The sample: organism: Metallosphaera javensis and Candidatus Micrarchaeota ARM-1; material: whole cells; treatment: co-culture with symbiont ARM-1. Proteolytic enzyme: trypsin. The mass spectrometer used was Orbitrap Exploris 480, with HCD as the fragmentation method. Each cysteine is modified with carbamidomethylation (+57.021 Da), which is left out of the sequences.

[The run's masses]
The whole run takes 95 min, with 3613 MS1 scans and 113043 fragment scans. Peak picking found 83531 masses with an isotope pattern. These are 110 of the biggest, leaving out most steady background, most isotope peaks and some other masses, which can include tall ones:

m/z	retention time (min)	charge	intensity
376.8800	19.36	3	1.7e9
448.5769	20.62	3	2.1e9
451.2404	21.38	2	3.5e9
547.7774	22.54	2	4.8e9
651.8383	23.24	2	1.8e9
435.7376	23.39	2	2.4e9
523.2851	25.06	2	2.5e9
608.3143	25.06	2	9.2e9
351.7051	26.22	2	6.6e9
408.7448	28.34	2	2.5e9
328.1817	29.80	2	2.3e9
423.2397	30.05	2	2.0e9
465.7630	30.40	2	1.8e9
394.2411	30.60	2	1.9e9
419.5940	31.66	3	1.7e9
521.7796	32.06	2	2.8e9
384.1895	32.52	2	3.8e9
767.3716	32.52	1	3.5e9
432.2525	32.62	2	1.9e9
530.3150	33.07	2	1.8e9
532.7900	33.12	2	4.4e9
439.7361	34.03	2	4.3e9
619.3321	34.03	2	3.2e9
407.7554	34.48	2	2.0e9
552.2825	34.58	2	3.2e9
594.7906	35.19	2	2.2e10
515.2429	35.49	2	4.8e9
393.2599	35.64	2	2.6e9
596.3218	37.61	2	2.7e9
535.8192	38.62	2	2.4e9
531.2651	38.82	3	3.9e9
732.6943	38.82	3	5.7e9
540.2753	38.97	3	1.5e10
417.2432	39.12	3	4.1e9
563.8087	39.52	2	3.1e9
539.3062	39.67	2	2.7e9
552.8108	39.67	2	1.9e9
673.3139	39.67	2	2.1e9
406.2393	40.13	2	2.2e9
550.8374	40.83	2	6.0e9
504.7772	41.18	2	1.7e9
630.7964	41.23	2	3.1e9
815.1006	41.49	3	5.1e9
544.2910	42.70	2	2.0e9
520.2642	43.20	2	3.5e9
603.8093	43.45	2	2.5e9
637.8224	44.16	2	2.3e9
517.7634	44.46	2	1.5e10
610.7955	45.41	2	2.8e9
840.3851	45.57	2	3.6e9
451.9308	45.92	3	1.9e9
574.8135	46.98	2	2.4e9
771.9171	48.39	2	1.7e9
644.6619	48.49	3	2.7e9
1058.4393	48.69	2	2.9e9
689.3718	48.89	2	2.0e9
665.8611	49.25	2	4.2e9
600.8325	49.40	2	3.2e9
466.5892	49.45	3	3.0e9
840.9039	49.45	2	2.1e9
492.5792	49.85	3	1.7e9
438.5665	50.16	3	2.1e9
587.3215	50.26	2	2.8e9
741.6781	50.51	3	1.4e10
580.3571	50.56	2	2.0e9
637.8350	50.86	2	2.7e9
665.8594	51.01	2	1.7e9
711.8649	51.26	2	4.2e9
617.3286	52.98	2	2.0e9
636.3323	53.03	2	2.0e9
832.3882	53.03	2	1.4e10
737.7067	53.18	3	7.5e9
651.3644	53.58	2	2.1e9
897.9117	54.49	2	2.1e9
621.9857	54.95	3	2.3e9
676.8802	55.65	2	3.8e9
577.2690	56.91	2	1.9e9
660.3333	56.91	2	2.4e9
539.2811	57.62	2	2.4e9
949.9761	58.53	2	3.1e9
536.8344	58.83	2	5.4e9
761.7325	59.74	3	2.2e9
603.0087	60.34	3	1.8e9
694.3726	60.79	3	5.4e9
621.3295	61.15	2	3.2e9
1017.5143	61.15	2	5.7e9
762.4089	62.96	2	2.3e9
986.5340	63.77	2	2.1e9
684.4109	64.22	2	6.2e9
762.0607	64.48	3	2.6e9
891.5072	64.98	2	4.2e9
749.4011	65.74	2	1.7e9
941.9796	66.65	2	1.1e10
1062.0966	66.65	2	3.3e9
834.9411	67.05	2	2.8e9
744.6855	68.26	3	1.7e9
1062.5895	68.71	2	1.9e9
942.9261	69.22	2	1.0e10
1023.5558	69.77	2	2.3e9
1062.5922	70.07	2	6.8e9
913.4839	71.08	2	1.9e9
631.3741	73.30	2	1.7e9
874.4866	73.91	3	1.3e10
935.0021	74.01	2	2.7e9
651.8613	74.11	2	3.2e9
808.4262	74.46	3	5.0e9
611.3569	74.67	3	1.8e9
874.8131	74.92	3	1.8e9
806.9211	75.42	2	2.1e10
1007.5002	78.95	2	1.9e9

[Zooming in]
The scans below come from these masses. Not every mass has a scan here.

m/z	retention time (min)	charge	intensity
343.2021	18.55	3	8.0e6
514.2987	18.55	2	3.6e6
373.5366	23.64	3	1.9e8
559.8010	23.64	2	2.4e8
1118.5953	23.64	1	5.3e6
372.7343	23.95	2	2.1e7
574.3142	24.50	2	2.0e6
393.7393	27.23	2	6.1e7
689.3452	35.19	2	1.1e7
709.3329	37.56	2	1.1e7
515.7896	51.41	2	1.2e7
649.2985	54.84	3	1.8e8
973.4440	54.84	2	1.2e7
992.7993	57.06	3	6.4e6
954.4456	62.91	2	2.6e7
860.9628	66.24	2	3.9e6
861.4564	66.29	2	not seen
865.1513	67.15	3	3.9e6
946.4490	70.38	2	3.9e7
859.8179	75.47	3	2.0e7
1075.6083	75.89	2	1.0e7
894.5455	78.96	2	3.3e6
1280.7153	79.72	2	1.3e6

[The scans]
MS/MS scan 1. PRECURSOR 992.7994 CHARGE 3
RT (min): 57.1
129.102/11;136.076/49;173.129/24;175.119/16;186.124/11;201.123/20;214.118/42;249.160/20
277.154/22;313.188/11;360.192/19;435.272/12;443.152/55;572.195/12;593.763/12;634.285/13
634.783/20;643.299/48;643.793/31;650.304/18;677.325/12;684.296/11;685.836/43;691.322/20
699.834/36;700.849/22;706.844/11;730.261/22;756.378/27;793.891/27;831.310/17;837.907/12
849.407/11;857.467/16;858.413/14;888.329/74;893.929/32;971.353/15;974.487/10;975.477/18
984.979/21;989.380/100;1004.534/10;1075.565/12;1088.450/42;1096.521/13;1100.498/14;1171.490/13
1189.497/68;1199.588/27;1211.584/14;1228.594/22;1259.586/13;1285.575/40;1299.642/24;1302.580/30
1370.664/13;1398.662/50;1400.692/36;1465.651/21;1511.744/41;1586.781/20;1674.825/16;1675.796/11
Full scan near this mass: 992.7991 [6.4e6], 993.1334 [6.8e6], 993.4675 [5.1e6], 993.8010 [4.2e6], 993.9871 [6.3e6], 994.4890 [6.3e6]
Shortlist:
* VNVNTGDREDQGILYLTVTGTSAEHGDD [0.99]
Peak labels: 443.152 is y(4), 572.195 is y(5), 730.261 is y(7), 831.310 is y(8), 888.329 is y(9), 989.380 is y(10), 1088.450 is y(11), 1189.497 is y(12), 1302.580 is y(13), 1465.651 is y(14), 214.118 is b(2), 313.188 is b(3), 1100.498 is b(10), 1285.575 is b(12), 1398.662 is b(13), 699.834 is b(13)^2, 1511.744 is b(14), 756.378 is b(14)^2, 837.907 is b(15)^2, 1171.490 is y(12)-18, 634.285 is b(12)-18^2, 634.783 is b(12)-17^2, 691.322 is b(13)-17^2, 186.124 is a(2), 1370.664 is a(13), 173.129 is internal-TV-28, 201.123 is internal-TV, 249.160 is internal-LY-28, 277.154 is internal-LY, 136.076 is immonium Y

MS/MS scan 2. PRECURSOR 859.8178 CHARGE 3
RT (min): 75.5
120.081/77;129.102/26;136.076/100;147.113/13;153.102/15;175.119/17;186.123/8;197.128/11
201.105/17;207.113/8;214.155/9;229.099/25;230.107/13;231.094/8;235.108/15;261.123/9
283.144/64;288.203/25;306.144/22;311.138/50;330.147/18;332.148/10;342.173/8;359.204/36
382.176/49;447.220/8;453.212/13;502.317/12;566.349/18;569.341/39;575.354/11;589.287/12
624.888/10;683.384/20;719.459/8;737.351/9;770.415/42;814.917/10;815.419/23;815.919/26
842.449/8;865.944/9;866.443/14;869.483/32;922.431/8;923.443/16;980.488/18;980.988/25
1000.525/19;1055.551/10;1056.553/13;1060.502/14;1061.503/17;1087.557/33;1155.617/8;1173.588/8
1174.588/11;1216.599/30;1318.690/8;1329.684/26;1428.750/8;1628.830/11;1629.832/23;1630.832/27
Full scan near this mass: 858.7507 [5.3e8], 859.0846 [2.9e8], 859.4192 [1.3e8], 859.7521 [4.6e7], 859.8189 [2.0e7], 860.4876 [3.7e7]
Shortlist:
* QLGKPVILATQVLESMVSNPLPSR [0.90]
Peak labels: 175.119 is y(1), 359.204 is y(3), 569.341 is y(5), 683.384 is y(6), 770.415 is y(7), 869.483 is y(8), 1000.525 is y(9), 1087.557 is y(10), 1216.599 is y(11), 1329.684 is y(12), 1428.750 is y(13), 575.354 is b(11)^2, 624.888 is b(12)^2, 502.317 is b(10)-18^2, 566.349 is b(11)-18^2, 214.155 is a(2)

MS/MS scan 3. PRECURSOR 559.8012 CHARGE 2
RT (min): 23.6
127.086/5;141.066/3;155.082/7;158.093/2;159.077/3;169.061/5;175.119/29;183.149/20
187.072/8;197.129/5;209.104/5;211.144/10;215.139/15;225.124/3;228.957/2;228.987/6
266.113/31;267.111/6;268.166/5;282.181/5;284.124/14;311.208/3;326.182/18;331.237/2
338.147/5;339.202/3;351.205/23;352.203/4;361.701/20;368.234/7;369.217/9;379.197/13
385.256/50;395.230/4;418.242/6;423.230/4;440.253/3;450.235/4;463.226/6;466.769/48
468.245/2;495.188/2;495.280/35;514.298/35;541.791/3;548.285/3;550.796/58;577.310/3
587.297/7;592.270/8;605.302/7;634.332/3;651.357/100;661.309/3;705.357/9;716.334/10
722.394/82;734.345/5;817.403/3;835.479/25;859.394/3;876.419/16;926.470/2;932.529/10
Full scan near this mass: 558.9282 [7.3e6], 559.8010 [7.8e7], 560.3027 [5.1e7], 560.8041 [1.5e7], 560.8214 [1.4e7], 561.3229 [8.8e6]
Shortlist:
* EGPLAHEPIR [0.99]
Peak labels: 175.119 is y(1), 385.256 is y(3), 514.298 is y(4), 651.357 is y(5), 326.182 is y(5)^2, 722.394 is y(6), 361.701 is y(6)^2, 835.479 is y(7), 418.242 is y(7)^2, 932.529 is y(8), 466.769 is y(8)^2, 495.280 is y(9)^2, 187.072 is b(2), 284.124 is b(3), 468.245 is b(5), 605.302 is b(6), 734.345 is b(7), 158.093 is y(1)-17, 634.332 is y(5)-17, 169.061 is b(2)-18, 266.113 is b(3)-18, 379.197 is b(4)-18, 450.235 is b(5)-18, 587.297 is b(6)-18, 716.334 is b(7)-18, 926.470 is b(9)-18, 159.077 is a(2), 440.253 is a(5), 577.310 is a(6), 550.796 is p-18^2, 127.086 is internal-GP-28, 155.082 is internal-GP, 183.149 is internal-PL-28, 209.104 is internal-AH, 211.144 is internal-PL, 267.111 is internal-HE, 268.166 is internal-GPL, 282.181 is internal-PLA, 338.147 is internal-AHE, 339.202 is internal-GPLA, 548.285 is internal-PLAHE

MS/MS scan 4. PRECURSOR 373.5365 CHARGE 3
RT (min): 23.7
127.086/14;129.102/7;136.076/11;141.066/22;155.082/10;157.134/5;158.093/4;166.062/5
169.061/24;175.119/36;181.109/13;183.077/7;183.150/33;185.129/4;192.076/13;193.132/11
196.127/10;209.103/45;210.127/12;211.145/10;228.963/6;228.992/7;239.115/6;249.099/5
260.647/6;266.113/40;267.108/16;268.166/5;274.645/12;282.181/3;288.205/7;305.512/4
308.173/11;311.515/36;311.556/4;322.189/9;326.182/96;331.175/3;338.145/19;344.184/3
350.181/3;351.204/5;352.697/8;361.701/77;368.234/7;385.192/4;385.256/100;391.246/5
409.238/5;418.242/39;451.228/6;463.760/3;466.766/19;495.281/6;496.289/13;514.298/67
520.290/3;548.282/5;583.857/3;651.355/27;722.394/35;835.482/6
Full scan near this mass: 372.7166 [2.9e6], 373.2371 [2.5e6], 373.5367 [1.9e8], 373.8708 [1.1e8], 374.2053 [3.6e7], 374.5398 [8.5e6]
Same neutral mass as scan 3, in a different charge state and at about the same time. Shared peaks include scan 3's y(5), y(5)^2, y(6), y(6)^2, y(7), y(7)^2, y(8)^2 and y(9)^2.
Shortlist:
* EGPLAHEPIR [0.99]
Peak labels: 175.119 is y(1), 288.205 is y(2), 385.256 is y(3), 193.132 is y(3)^2, 514.298 is y(4), 651.355 is y(5), 326.182 is y(5)^2, 722.394 is y(6), 361.701 is y(6)^2, 835.482 is y(7), 418.242 is y(7)^2, 466.766 is y(8)^2, 311.515 is y(8)^3, 495.281 is y(9)^2, 158.093 is y(1)-17, 368.234 is y(3)-17, 496.289 is y(4)-18, 352.697 is y(6)-18^2, 409.238 is y(7)-18^2, 169.061 is b(2)-18, 266.113 is b(3)-18, 127.086 is internal-GP-28, 155.082 is internal-GP, 157.134 is internal-LA-28, 181.109 is internal-AH-28, 183.150 is internal-PL-28, 185.129 is internal-LA, 209.103 is internal-AH, 211.145 is internal-PL, 239.115 is internal-HE-28, 249.099 is internal-HE-18, 267.108 is internal-HE, 268.166 is internal-GPL, 282.181 is internal-PLA, 322.189 is internal-LAH, 338.145 is internal-AHE, 451.228 is internal-LAHE, 548.282 is internal-PLAHE

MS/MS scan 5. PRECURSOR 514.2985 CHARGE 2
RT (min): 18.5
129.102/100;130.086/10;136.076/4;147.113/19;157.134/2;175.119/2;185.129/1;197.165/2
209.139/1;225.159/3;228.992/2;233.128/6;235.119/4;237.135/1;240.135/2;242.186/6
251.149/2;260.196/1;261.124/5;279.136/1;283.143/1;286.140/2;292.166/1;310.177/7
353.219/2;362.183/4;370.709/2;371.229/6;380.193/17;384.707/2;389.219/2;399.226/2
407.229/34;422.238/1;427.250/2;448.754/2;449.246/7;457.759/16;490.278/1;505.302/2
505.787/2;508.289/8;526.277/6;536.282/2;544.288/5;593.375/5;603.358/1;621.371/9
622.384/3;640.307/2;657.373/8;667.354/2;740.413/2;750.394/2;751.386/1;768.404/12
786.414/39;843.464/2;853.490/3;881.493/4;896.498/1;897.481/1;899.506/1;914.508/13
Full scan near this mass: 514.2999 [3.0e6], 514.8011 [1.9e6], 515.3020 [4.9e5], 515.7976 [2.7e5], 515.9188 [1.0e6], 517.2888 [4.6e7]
Shortlist:
* LKELHPYK [0.99]
Peak labels: 147.113 is y(1), 310.177 is y(2), 407.229 is y(3), 544.288 is y(4), 657.373 is y(5), 786.414 is y(6), 914.508 is y(7), 457.759 is y(7)^2, 242.186 is b(2), 371.229 is b(3), 621.371 is b(5), 881.493 is b(7), 129.102 is y(1)-18, 130.086 is y(1)-17, 292.166 is y(2)-18, 389.219 is y(3)-18, 526.277 is y(4)-18, 768.404 is y(6)-18, 384.707 is y(6)-18^2, 896.498 is y(7)-18, 897.481 is y(7)-17, 448.754 is y(7)-18^2, 449.246 is y(7)-17^2, 225.159 is b(2)-17, 353.219 is b(3)-18, 603.358 is b(5)-18, 593.375 is a(5), 853.490 is a(7), 505.787 is p-17^2, 233.128 is internal-PY-28, 235.119 is internal-HP, 251.149 is internal-LH, 261.124 is internal-PY, 362.183 is internal-ELH-18, 380.193 is internal-ELH, 508.289 is internal-KELH, 136.076 is immonium Y

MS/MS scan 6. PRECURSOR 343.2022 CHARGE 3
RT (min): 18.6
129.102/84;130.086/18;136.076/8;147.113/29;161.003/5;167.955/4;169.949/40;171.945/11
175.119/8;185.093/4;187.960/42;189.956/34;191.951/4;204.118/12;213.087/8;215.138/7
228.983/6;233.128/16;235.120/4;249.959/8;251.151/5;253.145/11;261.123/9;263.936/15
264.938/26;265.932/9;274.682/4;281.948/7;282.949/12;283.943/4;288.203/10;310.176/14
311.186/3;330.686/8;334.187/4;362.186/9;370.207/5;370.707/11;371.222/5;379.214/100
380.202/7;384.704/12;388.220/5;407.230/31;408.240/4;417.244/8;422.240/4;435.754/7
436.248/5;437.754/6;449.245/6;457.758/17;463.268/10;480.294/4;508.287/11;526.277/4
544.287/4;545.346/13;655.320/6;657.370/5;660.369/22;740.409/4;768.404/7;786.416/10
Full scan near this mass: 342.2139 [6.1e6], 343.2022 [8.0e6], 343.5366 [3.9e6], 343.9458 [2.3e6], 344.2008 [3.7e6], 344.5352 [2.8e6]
Same neutral mass as scan 5, in a different charge state and at about the same time. Recurring here: that scan's b(3), y(1), y(2), y(3), y(4), y(5), y(6) and y(7)^2.
Shortlist:
* LKELHPYK [0.99]
Peak labels: 147.113 is y(1), 310.176 is y(2), 407.230 is y(3), 204.118 is y(3)^2, 544.287 is y(4), 657.370 is y(5), 786.416 is y(6), 457.758 is y(7)^2, 371.222 is b(3), 311.186 is b(5)^2, 129.102 is y(1)-18, 130.086 is y(1)-17, 526.277 is y(4)-18, 768.404 is y(6)-18, 384.704 is y(6)-18^2, 449.245 is y(7)-17^2, 508.287 is internal-KELH, 136.076 is immonium Y

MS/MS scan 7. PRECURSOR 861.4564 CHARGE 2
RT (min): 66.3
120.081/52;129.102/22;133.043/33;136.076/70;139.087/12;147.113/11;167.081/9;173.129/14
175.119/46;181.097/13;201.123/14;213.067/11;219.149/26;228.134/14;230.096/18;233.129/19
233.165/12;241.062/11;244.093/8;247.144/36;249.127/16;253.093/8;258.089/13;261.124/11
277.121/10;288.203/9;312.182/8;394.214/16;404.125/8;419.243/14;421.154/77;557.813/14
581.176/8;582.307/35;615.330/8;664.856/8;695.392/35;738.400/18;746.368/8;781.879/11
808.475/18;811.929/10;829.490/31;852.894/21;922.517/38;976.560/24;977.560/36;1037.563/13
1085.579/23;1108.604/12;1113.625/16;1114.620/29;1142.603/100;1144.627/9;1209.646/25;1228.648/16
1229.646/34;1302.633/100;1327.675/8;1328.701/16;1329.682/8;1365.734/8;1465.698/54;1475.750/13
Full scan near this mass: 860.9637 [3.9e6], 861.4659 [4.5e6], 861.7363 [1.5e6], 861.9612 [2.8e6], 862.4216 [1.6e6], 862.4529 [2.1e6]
Shortlist: none found

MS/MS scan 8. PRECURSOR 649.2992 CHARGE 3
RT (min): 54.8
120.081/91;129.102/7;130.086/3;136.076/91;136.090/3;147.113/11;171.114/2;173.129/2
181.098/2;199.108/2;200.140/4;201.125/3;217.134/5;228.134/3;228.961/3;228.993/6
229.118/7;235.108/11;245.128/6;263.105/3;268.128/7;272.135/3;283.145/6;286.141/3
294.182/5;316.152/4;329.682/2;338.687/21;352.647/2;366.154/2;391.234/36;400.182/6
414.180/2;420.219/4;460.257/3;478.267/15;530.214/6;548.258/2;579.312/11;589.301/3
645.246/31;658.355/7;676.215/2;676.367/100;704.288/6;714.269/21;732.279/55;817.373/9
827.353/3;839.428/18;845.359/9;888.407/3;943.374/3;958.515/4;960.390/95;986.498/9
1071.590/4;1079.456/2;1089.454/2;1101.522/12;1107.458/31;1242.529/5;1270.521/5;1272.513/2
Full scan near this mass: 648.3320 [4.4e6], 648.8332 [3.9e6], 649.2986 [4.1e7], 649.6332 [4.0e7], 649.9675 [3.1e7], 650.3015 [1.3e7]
Shortlist:
* RDEEDSIDFYPTSPFK [0.99]
Peak labels: 147.113 is y(1), 294.182 is y(2), 391.234 is y(3), 478.267 is y(4), 579.312 is y(5), 676.367 is y(6), 338.687 is y(6)^2, 839.428 is y(7), 420.219 is y(7)^2, 986.498 is y(8), 1101.522 is y(9), 272.135 is b(2), 645.246 is b(5), 732.279 is b(6), 845.359 is b(7), 960.390 is b(8), 1107.458 is b(9), 1270.521 is b(10), 129.102 is y(1)-18, 130.086 is y(1)-17, 460.257 is y(4)-18, 658.355 is y(6)-18, 329.682 is y(6)-18^2, 714.269 is b(6)-18, 827.353 is b(7)-18, 414.180 is b(7)-18^2, 1089.454 is b(9)-18, 704.288 is a(6), 817.373 is a(7), 1079.456 is a(9), 1242.529 is a(10), 171.114 is internal-PT-28, 173.129 is internal-SI-28, 181.098 is internal-PT-18, 199.108 is internal-PT, 201.125 is internal-SI, 217.134 is internal-PF-28, 229.118 is internal-ID, 235.108 is internal-DF-28, 245.128 is internal-PF, 263.105 is internal-DF, 268.128 is internal-PTS-18, 286.141 is internal-PTS, 316.152 is internal-DSI, 120.081 is immonium F, 136.076 is immonium Y

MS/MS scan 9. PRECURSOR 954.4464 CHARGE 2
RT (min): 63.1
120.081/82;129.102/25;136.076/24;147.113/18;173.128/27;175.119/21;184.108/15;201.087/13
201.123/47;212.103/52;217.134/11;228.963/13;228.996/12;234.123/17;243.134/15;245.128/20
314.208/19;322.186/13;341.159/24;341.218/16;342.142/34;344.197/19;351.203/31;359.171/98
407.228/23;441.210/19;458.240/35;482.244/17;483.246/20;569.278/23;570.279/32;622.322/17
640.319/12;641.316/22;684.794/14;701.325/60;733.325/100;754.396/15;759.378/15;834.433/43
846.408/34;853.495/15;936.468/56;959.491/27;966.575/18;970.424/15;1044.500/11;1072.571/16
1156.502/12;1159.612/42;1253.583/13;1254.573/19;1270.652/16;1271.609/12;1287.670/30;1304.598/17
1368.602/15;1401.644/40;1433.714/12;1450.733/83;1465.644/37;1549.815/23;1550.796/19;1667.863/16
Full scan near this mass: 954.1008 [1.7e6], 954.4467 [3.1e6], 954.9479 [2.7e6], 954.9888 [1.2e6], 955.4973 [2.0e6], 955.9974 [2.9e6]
Shortlist:
* SLIEPPDWSTM(+15.99)SPEFR [0.99]
Peak labels: 175.119 is y(1), 322.186 is y(2), 970.424 is y(8), 1156.502 is y(9), 1368.602 is y(11), 684.794 is y(11)^2, 1465.644 is y(12), 733.325 is y(12)^2, 201.123 is b(2), 314.208 is b(3), 1304.598 is y(11)-64, 1401.644 is y(12)-64, 701.325 is y(12)-64^2, 173.128 is a(2), 120.081 is immonium F

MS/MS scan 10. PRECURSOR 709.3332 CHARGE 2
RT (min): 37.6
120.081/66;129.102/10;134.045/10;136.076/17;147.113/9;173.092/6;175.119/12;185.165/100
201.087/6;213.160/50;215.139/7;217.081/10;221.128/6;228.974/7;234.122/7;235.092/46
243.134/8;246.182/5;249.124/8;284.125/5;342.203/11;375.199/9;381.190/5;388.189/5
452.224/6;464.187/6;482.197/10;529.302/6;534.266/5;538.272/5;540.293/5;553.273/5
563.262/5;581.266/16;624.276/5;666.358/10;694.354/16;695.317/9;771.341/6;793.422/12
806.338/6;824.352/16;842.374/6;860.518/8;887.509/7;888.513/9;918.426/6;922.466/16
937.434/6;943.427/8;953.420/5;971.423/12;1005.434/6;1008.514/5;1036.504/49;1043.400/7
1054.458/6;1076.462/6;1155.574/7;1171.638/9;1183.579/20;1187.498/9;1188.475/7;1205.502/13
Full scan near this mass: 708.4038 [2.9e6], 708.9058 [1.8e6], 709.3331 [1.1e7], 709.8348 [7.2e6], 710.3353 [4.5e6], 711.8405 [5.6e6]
Shortlist:
* VLEASGHVENFTD [0.99]
Peak labels: 134.045 is y(1), 235.092 is y(2), 1005.434 is y(9), 1076.462 is y(10), 1205.502 is y(11), 213.160 is b(2), 342.203 is b(3), 694.354 is b(7), 793.422 is b(8), 922.466 is b(9), 1036.504 is b(10), 1183.579 is b(11), 217.081 is y(2)-18, 1187.498 is y(11)-18, 1188.475 is y(11)-17, 185.165 is a(2), 666.358 is a(7), 1008.514 is a(10), 1155.574 is a(11), 173.092 is internal-EA-28, 201.087 is internal-EA, 215.139 is internal-LE-28, 221.128 is internal-FT-28, 243.134 is internal-LE, 249.124 is internal-FT, 381.190 is internal-SGHV, 120.081 is immonium F

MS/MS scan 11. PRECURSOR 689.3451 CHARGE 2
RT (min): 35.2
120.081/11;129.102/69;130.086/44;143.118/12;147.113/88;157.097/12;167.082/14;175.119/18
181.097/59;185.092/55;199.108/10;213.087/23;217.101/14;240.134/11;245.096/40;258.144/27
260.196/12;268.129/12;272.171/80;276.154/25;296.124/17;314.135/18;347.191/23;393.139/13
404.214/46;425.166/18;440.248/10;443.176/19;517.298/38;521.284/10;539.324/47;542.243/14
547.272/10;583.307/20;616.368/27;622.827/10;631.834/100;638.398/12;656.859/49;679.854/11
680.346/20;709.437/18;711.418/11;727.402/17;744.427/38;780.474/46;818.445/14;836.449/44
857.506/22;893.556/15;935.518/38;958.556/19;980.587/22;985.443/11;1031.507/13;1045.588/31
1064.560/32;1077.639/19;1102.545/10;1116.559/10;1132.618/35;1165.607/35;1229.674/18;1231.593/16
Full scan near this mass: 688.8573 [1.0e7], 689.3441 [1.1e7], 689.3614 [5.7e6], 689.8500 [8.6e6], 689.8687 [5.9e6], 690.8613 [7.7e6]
Shortlist:
* DPTEVFK(+14.02)AEAEK [0.85]
* anything else [0.15]
Peak labels: 147.113 is y(1), 276.154 is y(2), 347.191 is y(3), 547.272 is y(5), 836.449 is y(7), 935.518 is y(8), 1064.560 is y(9), 1165.607 is y(10), 583.307 is y(10)^2, 631.834 is y(11)^2, 213.087 is b(2), 314.135 is b(3), 443.176 is b(4), 542.243 is b(5), 1031.507 is b(9), 1102.545 is b(10), 1231.593 is b(11), 129.102 is y(1)-18, 130.086 is y(1)-17, 258.144 is y(2)-18, 818.445 is y(7)-18, 622.827 is y(11)-18^2, 296.124 is b(3)-18, 425.166 is b(4)-18, 185.092 is a(2), 680.346 is p-18^2, 181.097 is internal-PT-18, 199.108 is internal-PT, 120.081 is immonium F

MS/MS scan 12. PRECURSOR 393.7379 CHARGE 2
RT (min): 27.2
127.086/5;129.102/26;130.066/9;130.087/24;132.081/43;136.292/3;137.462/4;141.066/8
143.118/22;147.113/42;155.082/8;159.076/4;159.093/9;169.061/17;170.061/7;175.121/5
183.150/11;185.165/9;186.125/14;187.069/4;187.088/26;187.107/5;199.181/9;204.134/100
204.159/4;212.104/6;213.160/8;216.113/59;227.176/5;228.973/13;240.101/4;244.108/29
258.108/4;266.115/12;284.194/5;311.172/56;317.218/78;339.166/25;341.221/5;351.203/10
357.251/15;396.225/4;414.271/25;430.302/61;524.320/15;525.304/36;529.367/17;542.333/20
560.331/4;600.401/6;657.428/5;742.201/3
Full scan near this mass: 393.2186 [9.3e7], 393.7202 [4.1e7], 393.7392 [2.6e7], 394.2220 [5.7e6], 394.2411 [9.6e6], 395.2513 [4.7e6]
Shortlist:
* EGAVILGK [0.65]
* EGAVIIGK [0.35]
These differ only by I and L, which have the same mass.
Peak labels (first sequence): 147.113 is y(1), 204.134 is y(2), 317.218 is y(3), 430.302 is y(4), 529.367 is y(5), 600.401 is y(6), 657.428 is y(7), 187.069 is b(2), 258.108 is b(3), 129.102 is y(1)-18, 130.087 is y(1)-17, 186.125 is y(2)-18, 187.107 is y(2)-17, 169.061 is b(2)-18, 240.101 is b(3)-18, 339.166 is b(4)-18, 159.076 is a(2), 185.165 is internal-VI-28, 199.181 is internal-IL-28, 213.160 is internal-VI, 227.176 is internal-IL, 284.194 is internal-AVI

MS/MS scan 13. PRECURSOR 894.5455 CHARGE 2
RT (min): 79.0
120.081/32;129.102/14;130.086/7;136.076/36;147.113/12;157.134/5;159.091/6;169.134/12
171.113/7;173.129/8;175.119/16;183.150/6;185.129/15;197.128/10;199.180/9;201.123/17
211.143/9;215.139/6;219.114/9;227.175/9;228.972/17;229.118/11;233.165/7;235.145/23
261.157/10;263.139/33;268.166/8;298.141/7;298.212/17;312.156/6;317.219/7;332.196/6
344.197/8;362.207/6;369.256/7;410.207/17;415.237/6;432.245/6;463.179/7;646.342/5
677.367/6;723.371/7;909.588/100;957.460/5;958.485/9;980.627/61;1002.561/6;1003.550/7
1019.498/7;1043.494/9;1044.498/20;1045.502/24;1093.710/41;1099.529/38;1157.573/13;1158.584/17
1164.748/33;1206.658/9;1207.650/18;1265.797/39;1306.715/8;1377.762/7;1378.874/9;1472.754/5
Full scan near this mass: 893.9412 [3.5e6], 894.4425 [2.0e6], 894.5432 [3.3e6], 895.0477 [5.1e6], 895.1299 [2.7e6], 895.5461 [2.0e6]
Shortlist:
* YVFLTALAPAVIALAVR [0.99]
Peak labels: 175.119 is y(1), 909.588 is y(9), 980.627 is y(10), 1093.710 is y(11), 1164.748 is y(12), 1265.797 is y(13), 1378.874 is y(14), 263.139 is b(2), 410.207 is b(3), 677.367 is b(6)-18, 235.145 is a(2), 157.134 is internal-AL-28, 171.113 is internal-AV, 185.129 is internal-AL, 197.128 is internal-LT-18, 215.139 is internal-LT, 268.166 is internal-PAV, 298.212 is internal-IAL, 344.197 is internal-FLT-18, 362.207 is internal-FLT, 120.081 is immonium F, 136.076 is immonium Y

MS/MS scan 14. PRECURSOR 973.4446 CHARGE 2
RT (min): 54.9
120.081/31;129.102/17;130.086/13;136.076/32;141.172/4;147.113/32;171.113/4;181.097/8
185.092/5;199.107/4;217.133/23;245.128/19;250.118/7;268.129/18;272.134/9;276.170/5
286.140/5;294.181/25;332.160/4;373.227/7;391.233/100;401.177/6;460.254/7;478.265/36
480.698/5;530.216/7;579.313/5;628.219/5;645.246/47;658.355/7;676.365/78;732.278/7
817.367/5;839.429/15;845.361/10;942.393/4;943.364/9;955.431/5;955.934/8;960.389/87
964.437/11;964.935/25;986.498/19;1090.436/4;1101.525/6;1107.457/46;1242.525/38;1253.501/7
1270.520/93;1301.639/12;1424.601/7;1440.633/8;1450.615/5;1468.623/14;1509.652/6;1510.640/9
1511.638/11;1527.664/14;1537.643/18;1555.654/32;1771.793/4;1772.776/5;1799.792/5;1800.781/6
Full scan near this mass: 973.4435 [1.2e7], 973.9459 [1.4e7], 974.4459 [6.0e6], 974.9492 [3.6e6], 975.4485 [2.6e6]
The same neutral mass as scan 8, at another charge and at about the same time. Recurring here: scan 8's y(2), y(3), y(4), y(5), y(6), y(7), y(8) and y(9).
Shortlist:
* RDEEDSIDFYPTSPFK [0.99]
Peak labels: 147.113 is y(1), 294.181 is y(2), 391.233 is y(3), 478.265 is y(4), 579.313 is y(5), 676.365 is y(6), 839.429 is y(7), 986.498 is y(8), 1101.525 is y(9), 1301.639 is y(11), 272.134 is b(2), 401.177 is b(3), 530.216 is b(4), 645.246 is b(5), 732.278 is b(6), 845.361 is b(7), 960.389 is b(8), 480.698 is b(8)^2, 1107.457 is b(9), 1270.520 is b(10), 1468.623 is b(12), 1555.654 is b(13), 129.102 is y(1)-18, 130.086 is y(1)-17, 276.170 is y(2)-18, 460.254 is y(4)-18, 658.355 is y(6)-18, 628.219 is b(5)-17, 943.364 is b(8)-17, 1090.436 is b(9)-17, 1253.501 is b(10)-17, 1450.615 is b(12)-18, 1537.643 is b(13)-18, 817.367 is a(7), 1242.525 is a(10), 1440.633 is a(12), 1527.664 is a(13), 964.437 is p-18^2, 964.935 is p-17^2, 171.113 is internal-PT-28, 181.097 is internal-PT-18, 185.092 is internal-SP, 199.107 is internal-PT, 217.133 is internal-PF-28, 245.128 is internal-PF, 268.129 is internal-PTS-18, 286.140 is internal-PTS, 332.160 is internal-SPF, 120.081 is immonium F, 136.076 is immonium Y

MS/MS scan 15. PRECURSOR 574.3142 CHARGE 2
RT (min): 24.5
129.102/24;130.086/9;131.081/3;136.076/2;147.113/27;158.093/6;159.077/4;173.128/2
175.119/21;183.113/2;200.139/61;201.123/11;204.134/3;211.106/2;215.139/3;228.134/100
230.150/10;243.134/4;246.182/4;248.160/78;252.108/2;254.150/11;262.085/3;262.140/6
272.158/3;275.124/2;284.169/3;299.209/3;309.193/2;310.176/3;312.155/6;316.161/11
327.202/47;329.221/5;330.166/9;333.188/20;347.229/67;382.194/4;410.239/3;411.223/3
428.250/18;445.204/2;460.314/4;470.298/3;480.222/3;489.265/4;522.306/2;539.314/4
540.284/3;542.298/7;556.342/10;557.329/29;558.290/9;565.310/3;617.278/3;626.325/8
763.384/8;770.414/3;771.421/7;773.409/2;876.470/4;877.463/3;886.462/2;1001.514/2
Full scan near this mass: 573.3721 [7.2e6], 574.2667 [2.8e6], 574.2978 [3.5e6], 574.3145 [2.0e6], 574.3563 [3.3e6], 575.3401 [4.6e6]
Shortlist:
* GTILHHNLDK [0.90]
Peak labels: 147.113 is y(1), 262.140 is y(2), 489.265 is y(4), 626.325 is y(5), 763.384 is y(6), 382.194 is y(6)^2, 876.470 is y(7), 159.077 is b(2), 272.158 is b(3), 522.306 is b(5), 773.409 is b(7), 1001.514 is b(9), 129.102 is y(1)-18, 130.086 is y(1)-17, 254.150 is b(3)-18, 131.081 is a(2), 565.310 is p-18^2

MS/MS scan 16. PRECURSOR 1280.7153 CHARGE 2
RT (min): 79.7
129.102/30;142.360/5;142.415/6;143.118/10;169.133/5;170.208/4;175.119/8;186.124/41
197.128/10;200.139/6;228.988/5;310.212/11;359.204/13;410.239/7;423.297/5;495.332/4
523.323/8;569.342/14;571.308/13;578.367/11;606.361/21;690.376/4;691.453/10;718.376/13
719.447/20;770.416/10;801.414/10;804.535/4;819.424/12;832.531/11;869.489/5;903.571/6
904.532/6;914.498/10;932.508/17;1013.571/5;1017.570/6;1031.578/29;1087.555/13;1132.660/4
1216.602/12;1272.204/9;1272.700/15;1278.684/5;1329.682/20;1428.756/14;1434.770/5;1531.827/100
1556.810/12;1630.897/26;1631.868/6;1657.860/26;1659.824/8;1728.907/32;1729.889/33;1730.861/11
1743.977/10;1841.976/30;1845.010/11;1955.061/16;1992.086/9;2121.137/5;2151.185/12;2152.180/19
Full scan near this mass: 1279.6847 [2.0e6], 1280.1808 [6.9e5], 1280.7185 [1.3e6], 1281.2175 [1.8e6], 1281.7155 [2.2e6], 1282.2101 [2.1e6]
Compared with scan 2, the neutral mass is about 17.02 Da lighter. The peaks in common include that scan's y(3), y(5), y(7), y(8), y(10), y(11), y(12) and y(13).
Shortlist:
* (-17.03)-QLGKPVILATQVLESMVSNPLPSR [0.99]
Peak labels: 175.119 is y(1), 359.204 is y(3), 569.342 is y(5), 770.416 is y(7), 869.489 is y(8), 1087.555 is y(10), 1216.602 is y(11), 1329.682 is y(12), 1428.756 is y(13), 1556.810 is y(14), 1657.860 is y(15), 1728.907 is y(16), 1841.976 is y(17), 1955.061 is y(18), 2151.185 is y(20), 410.239 is b(4), 606.361 is b(6), 719.447 is b(7), 832.531 is b(8), 903.571 is b(9), 1132.660 is b(11), 1992.086 is b(19), 197.128 is a(2), 578.367 is a(6), 691.453 is a(7), 804.535 is a(8), 1272.204 is p-17^2, 310.212 is internal-PVI, 423.297 is internal-PVIL, 1272.700 is p-17^2+i, 2152.180 is y(20)+i

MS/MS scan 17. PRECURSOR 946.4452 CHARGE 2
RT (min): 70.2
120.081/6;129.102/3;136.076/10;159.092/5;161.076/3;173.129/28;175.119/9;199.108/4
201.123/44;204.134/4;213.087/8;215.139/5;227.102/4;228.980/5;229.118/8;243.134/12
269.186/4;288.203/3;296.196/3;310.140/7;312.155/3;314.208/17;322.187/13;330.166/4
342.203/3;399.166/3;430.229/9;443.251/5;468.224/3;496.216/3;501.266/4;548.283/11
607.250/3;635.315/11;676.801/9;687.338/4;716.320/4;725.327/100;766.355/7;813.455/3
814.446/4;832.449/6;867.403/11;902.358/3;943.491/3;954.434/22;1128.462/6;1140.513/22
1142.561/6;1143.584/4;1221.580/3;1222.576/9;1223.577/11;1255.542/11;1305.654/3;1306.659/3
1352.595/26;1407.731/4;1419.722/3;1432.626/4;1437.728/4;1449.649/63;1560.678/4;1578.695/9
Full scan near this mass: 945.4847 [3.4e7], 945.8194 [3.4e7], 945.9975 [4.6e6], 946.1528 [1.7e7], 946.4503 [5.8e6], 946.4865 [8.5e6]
Compared with scan 9, this peptide measures about 16.00 Da lighter. The peaks in common include that scan's b(2), b(3), y(1) and y(2). Shifted by that mass, divided by the ion's charge: that scan's y(8) to 954.434, y(9) to 1140.513, y(11) to 1352.595, y(11)^2 to 676.801, y(12) to 1449.649.
Shortlist:
* SLIEPPDWSTMSPEFR [0.99]
Peak labels: 175.119 is y(1), 322.187 is y(2), 548.283 is y(4), 635.315 is y(5), 766.355 is y(6), 867.403 is y(7), 954.434 is y(8), 1140.513 is y(9), 1255.542 is y(10), 1352.595 is y(11), 676.801 is y(11)^2, 1449.649 is y(12), 725.327 is y(12)^2, 1578.695 is y(13), 201.123 is b(2), 314.208 is b(3), 443.251 is b(4), 1432.626 is y(12)-17, 716.320 is y(12)-18^2, 1560.678 is y(13)-18, 296.196 is b(3)-18, 173.129 is a(2), 199.108 is internal-EP-28, 213.087 is internal-PD, 215.139 is internal-IE-28, 227.102 is internal-EP, 243.134 is internal-IE, 310.140 is internal-PPD, 399.166 is internal-PDW, 496.216 is internal-PPDW, 120.081 is immonium F, 159.092 is immonium W

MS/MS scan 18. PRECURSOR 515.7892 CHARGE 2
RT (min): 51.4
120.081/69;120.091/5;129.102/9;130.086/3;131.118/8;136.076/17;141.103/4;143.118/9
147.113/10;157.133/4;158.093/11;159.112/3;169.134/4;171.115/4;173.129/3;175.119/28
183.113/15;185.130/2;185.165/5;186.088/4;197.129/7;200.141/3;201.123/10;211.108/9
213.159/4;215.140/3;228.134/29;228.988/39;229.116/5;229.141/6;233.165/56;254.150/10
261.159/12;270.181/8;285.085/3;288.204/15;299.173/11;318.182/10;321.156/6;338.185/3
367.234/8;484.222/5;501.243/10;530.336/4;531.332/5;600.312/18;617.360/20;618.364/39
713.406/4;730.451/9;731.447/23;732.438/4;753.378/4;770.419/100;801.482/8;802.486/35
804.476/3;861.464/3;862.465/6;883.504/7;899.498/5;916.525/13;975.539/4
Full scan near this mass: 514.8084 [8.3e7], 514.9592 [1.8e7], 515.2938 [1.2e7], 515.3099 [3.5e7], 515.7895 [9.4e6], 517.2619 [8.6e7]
Shortlist:
* FIGIVYYR [0.99]
Peak labels: 175.119 is y(1), 338.185 is y(2), 501.243 is y(3), 600.312 is y(4), 713.406 is y(5), 770.419 is y(6), 883.504 is y(7), 261.159 is b(2), 318.182 is b(3), 530.336 is b(5), 158.093 is y(1)-17, 321.156 is y(2)-17, 484.222 is y(3)-17, 233.165 is a(2), 143.118 is internal-IG-28, 171.115 is internal-IG, 185.165 is internal-IV-28, 213.159 is internal-IV, 270.181 is internal-GIV, 120.081 is immonium F, 136.076 is immonium Y

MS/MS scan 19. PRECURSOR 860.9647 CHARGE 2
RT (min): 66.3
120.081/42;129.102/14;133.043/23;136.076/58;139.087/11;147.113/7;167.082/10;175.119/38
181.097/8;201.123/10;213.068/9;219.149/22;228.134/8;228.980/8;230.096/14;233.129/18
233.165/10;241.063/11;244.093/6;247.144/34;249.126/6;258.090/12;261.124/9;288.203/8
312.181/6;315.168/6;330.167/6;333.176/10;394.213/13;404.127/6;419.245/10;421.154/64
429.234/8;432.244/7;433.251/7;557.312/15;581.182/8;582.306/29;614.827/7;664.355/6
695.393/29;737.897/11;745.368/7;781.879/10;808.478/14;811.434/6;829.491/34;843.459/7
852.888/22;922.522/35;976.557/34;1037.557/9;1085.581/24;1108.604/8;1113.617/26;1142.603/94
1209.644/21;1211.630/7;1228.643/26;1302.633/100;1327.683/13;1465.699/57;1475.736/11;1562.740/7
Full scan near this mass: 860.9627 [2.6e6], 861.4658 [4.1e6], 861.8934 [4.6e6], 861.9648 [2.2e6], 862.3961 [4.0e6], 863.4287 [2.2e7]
Shortlist:
* VFFVDHFGNVALSLR [0.99]
Peak labels: 175.119 is y(1), 288.203 is y(2), 829.491 is y(8), 976.557 is y(9), 1113.617 is y(10), 557.312 is y(10)^2, 1228.643 is y(11), 614.827 is y(11)^2, 664.355 is y(12)^2, 737.897 is y(13)^2, 811.434 is y(14)^2, 247.144 is b(2), 394.213 is b(3), 745.368 is b(6), 219.149 is a(2), 120.081 is immonium F

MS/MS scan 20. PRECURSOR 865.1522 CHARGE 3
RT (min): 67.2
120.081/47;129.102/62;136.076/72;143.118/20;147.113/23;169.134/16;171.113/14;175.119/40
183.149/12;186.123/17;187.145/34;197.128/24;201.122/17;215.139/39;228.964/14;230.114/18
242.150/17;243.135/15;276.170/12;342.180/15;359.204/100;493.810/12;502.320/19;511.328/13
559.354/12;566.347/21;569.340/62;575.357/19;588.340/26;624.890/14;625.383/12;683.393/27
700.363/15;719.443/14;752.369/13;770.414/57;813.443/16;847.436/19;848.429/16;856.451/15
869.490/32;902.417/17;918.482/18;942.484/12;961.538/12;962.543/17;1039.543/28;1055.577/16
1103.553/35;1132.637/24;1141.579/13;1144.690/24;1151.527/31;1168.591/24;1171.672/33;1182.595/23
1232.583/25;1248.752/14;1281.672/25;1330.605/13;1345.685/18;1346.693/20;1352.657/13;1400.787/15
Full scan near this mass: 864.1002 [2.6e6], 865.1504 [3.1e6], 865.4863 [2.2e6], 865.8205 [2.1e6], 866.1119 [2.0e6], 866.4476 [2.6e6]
Against scan 2, the neutral mass is about 16.00 Da heavier. The peaks in common include scan 2's b(11)^2, b(12)^2, y(1), y(3), y(5), y(6), y(7) and y(8). Moved by the same mass: that scan's y(10) to 1103.553, y(11) to 1232.583, y(12) to 1345.685.
Shortlist:
* QLGKPVILATQVLESM(+15.99)VSNPLPSR [0.99]
Peak labels: 175.119 is y(1), 359.204 is y(3), 569.340 is y(5), 683.393 is y(6), 770.414 is y(7), 869.490 is y(8), 1103.553 is y(10), 1232.583 is y(11), 1345.685 is y(12), 242.150 is b(2), 511.328 is b(10)^2, 575.357 is b(11)^2, 1248.752 is b(12), 624.890 is b(12)^2, 342.180 is y(3)-17, 276.170 is y(5)-18^2, 1168.591 is y(11)-64, 719.443 is b(7)-17, 502.320 is b(10)-18^2, 566.347 is b(11)-18^2, 1346.693 is y(12)+i

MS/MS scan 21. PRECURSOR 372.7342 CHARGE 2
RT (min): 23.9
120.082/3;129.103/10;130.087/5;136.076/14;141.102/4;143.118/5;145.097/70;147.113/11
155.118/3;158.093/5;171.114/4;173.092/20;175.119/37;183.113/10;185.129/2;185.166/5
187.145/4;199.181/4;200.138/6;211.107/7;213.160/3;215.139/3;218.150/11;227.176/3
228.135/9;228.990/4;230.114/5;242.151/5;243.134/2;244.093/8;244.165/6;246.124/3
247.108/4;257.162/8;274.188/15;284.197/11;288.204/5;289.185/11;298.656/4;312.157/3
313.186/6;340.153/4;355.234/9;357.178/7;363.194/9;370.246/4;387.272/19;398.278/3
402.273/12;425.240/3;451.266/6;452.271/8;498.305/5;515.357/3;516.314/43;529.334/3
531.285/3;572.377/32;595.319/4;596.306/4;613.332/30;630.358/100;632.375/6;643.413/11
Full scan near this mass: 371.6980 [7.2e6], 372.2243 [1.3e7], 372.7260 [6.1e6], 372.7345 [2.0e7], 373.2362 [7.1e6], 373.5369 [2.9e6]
Shortlist:
* TAGILAAK [0.99]
Peak labels: 147.113 is y(1), 218.150 is y(2), 289.185 is y(3), 402.273 is y(4), 515.357 is y(5), 572.377 is y(6), 643.413 is y(7), 173.092 is b(2), 230.114 is b(3), 129.103 is y(1)-18, 130.087 is y(1)-17, 200.138 is y(2)-18, 145.097 is a(2), 242.151 is internal-AGI, 284.197 is internal-GIL, 355.234 is internal-AGIL

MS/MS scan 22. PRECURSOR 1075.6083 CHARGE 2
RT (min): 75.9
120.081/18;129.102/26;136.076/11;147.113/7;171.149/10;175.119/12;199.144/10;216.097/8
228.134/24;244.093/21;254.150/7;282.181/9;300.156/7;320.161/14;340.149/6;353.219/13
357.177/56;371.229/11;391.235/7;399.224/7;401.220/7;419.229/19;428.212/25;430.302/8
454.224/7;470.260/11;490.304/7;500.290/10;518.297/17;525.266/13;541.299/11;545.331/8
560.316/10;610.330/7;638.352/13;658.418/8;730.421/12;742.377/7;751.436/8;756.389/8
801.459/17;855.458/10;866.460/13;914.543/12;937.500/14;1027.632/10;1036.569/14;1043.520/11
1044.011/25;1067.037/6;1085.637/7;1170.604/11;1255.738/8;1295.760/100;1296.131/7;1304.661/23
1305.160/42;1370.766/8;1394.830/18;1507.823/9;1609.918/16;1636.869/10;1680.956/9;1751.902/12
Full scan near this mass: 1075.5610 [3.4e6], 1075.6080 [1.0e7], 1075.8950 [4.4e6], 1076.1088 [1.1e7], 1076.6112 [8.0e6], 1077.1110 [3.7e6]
Shortlist:
* INELASQVPINEALLDAVIK [0.99]
Peak labels: 147.113 is y(1), 430.302 is y(4), 545.331 is y(5), 658.418 is y(6), 1295.760 is y(12), 1394.830 is y(13), 1609.918 is y(15), 1680.956 is y(16), 228.134 is b(2), 357.177 is b(3), 470.260 is b(4), 541.299 is b(5), 756.389 is b(7), 855.458 is b(8), 129.102 is y(1)-18, 340.149 is b(3)-17, 300.156 is internal-LDA, 399.224 is internal-LDAV, 428.212 is internal-NELA, 525.266 is internal-PINEA, 638.352 is internal-PINEAL
Likely interfering peptide: VVTAFVPGDGGVNFIDEHDEVIIAGIGGTLGR/3 at m/z 1075.56, with 175.119 is y(1), 199.144 is b(2), 371.229 is b(4), 518.297 is b(5), 560.316 is y(6), 730.421 is y(8), 801.459 is y(9), 914.543 is y(10), 1027.632 is y(11), 1255.738 is y(13), 1370.766 is y(14), 1507.823 is y(15), 1636.869 is y(16), 1751.902 is y(17)

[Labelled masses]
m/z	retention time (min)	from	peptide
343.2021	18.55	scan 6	LKELHPYK
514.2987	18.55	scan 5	LKELHPYK
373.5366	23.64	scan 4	EGPLAHEPIR
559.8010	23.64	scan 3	EGPLAHEPIR
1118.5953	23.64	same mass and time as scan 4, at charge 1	EGPLAHEPIR
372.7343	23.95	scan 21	TAGILAAK
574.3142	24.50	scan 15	GTILHHNLDK
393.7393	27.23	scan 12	EGAVILGK (I or L uncertain)
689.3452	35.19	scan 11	DPTEVFK(+14.02)AEAEK
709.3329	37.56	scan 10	VLEASGHVENFTD
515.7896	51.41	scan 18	FIGIVYYR
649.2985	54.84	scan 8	RDEEDSIDFYPTSPFK
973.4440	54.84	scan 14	RDEEDSIDFYPTSPFK
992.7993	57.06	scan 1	VNVNTGDREDQGILYLTVTGTSAEHGDD
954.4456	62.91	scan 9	SLIEPPDWSTM(+15.99)SPEFR
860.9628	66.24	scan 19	VFFVDHFGNVALSLR
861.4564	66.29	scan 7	unknown
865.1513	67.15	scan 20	QLGKPVILATQVLESM(+15.99)VSNPLPSR
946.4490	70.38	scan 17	SLIEPPDWSTMSPEFR
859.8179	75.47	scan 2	QLGKPVILATQVLESMVSNPLPSR
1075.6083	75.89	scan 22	INELASQVPINEALLDAVIK
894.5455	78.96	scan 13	YVFLTALAPAVIALAVR
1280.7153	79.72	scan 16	(-17.03)-QLGKPVILATQVLESMVSNPLPSR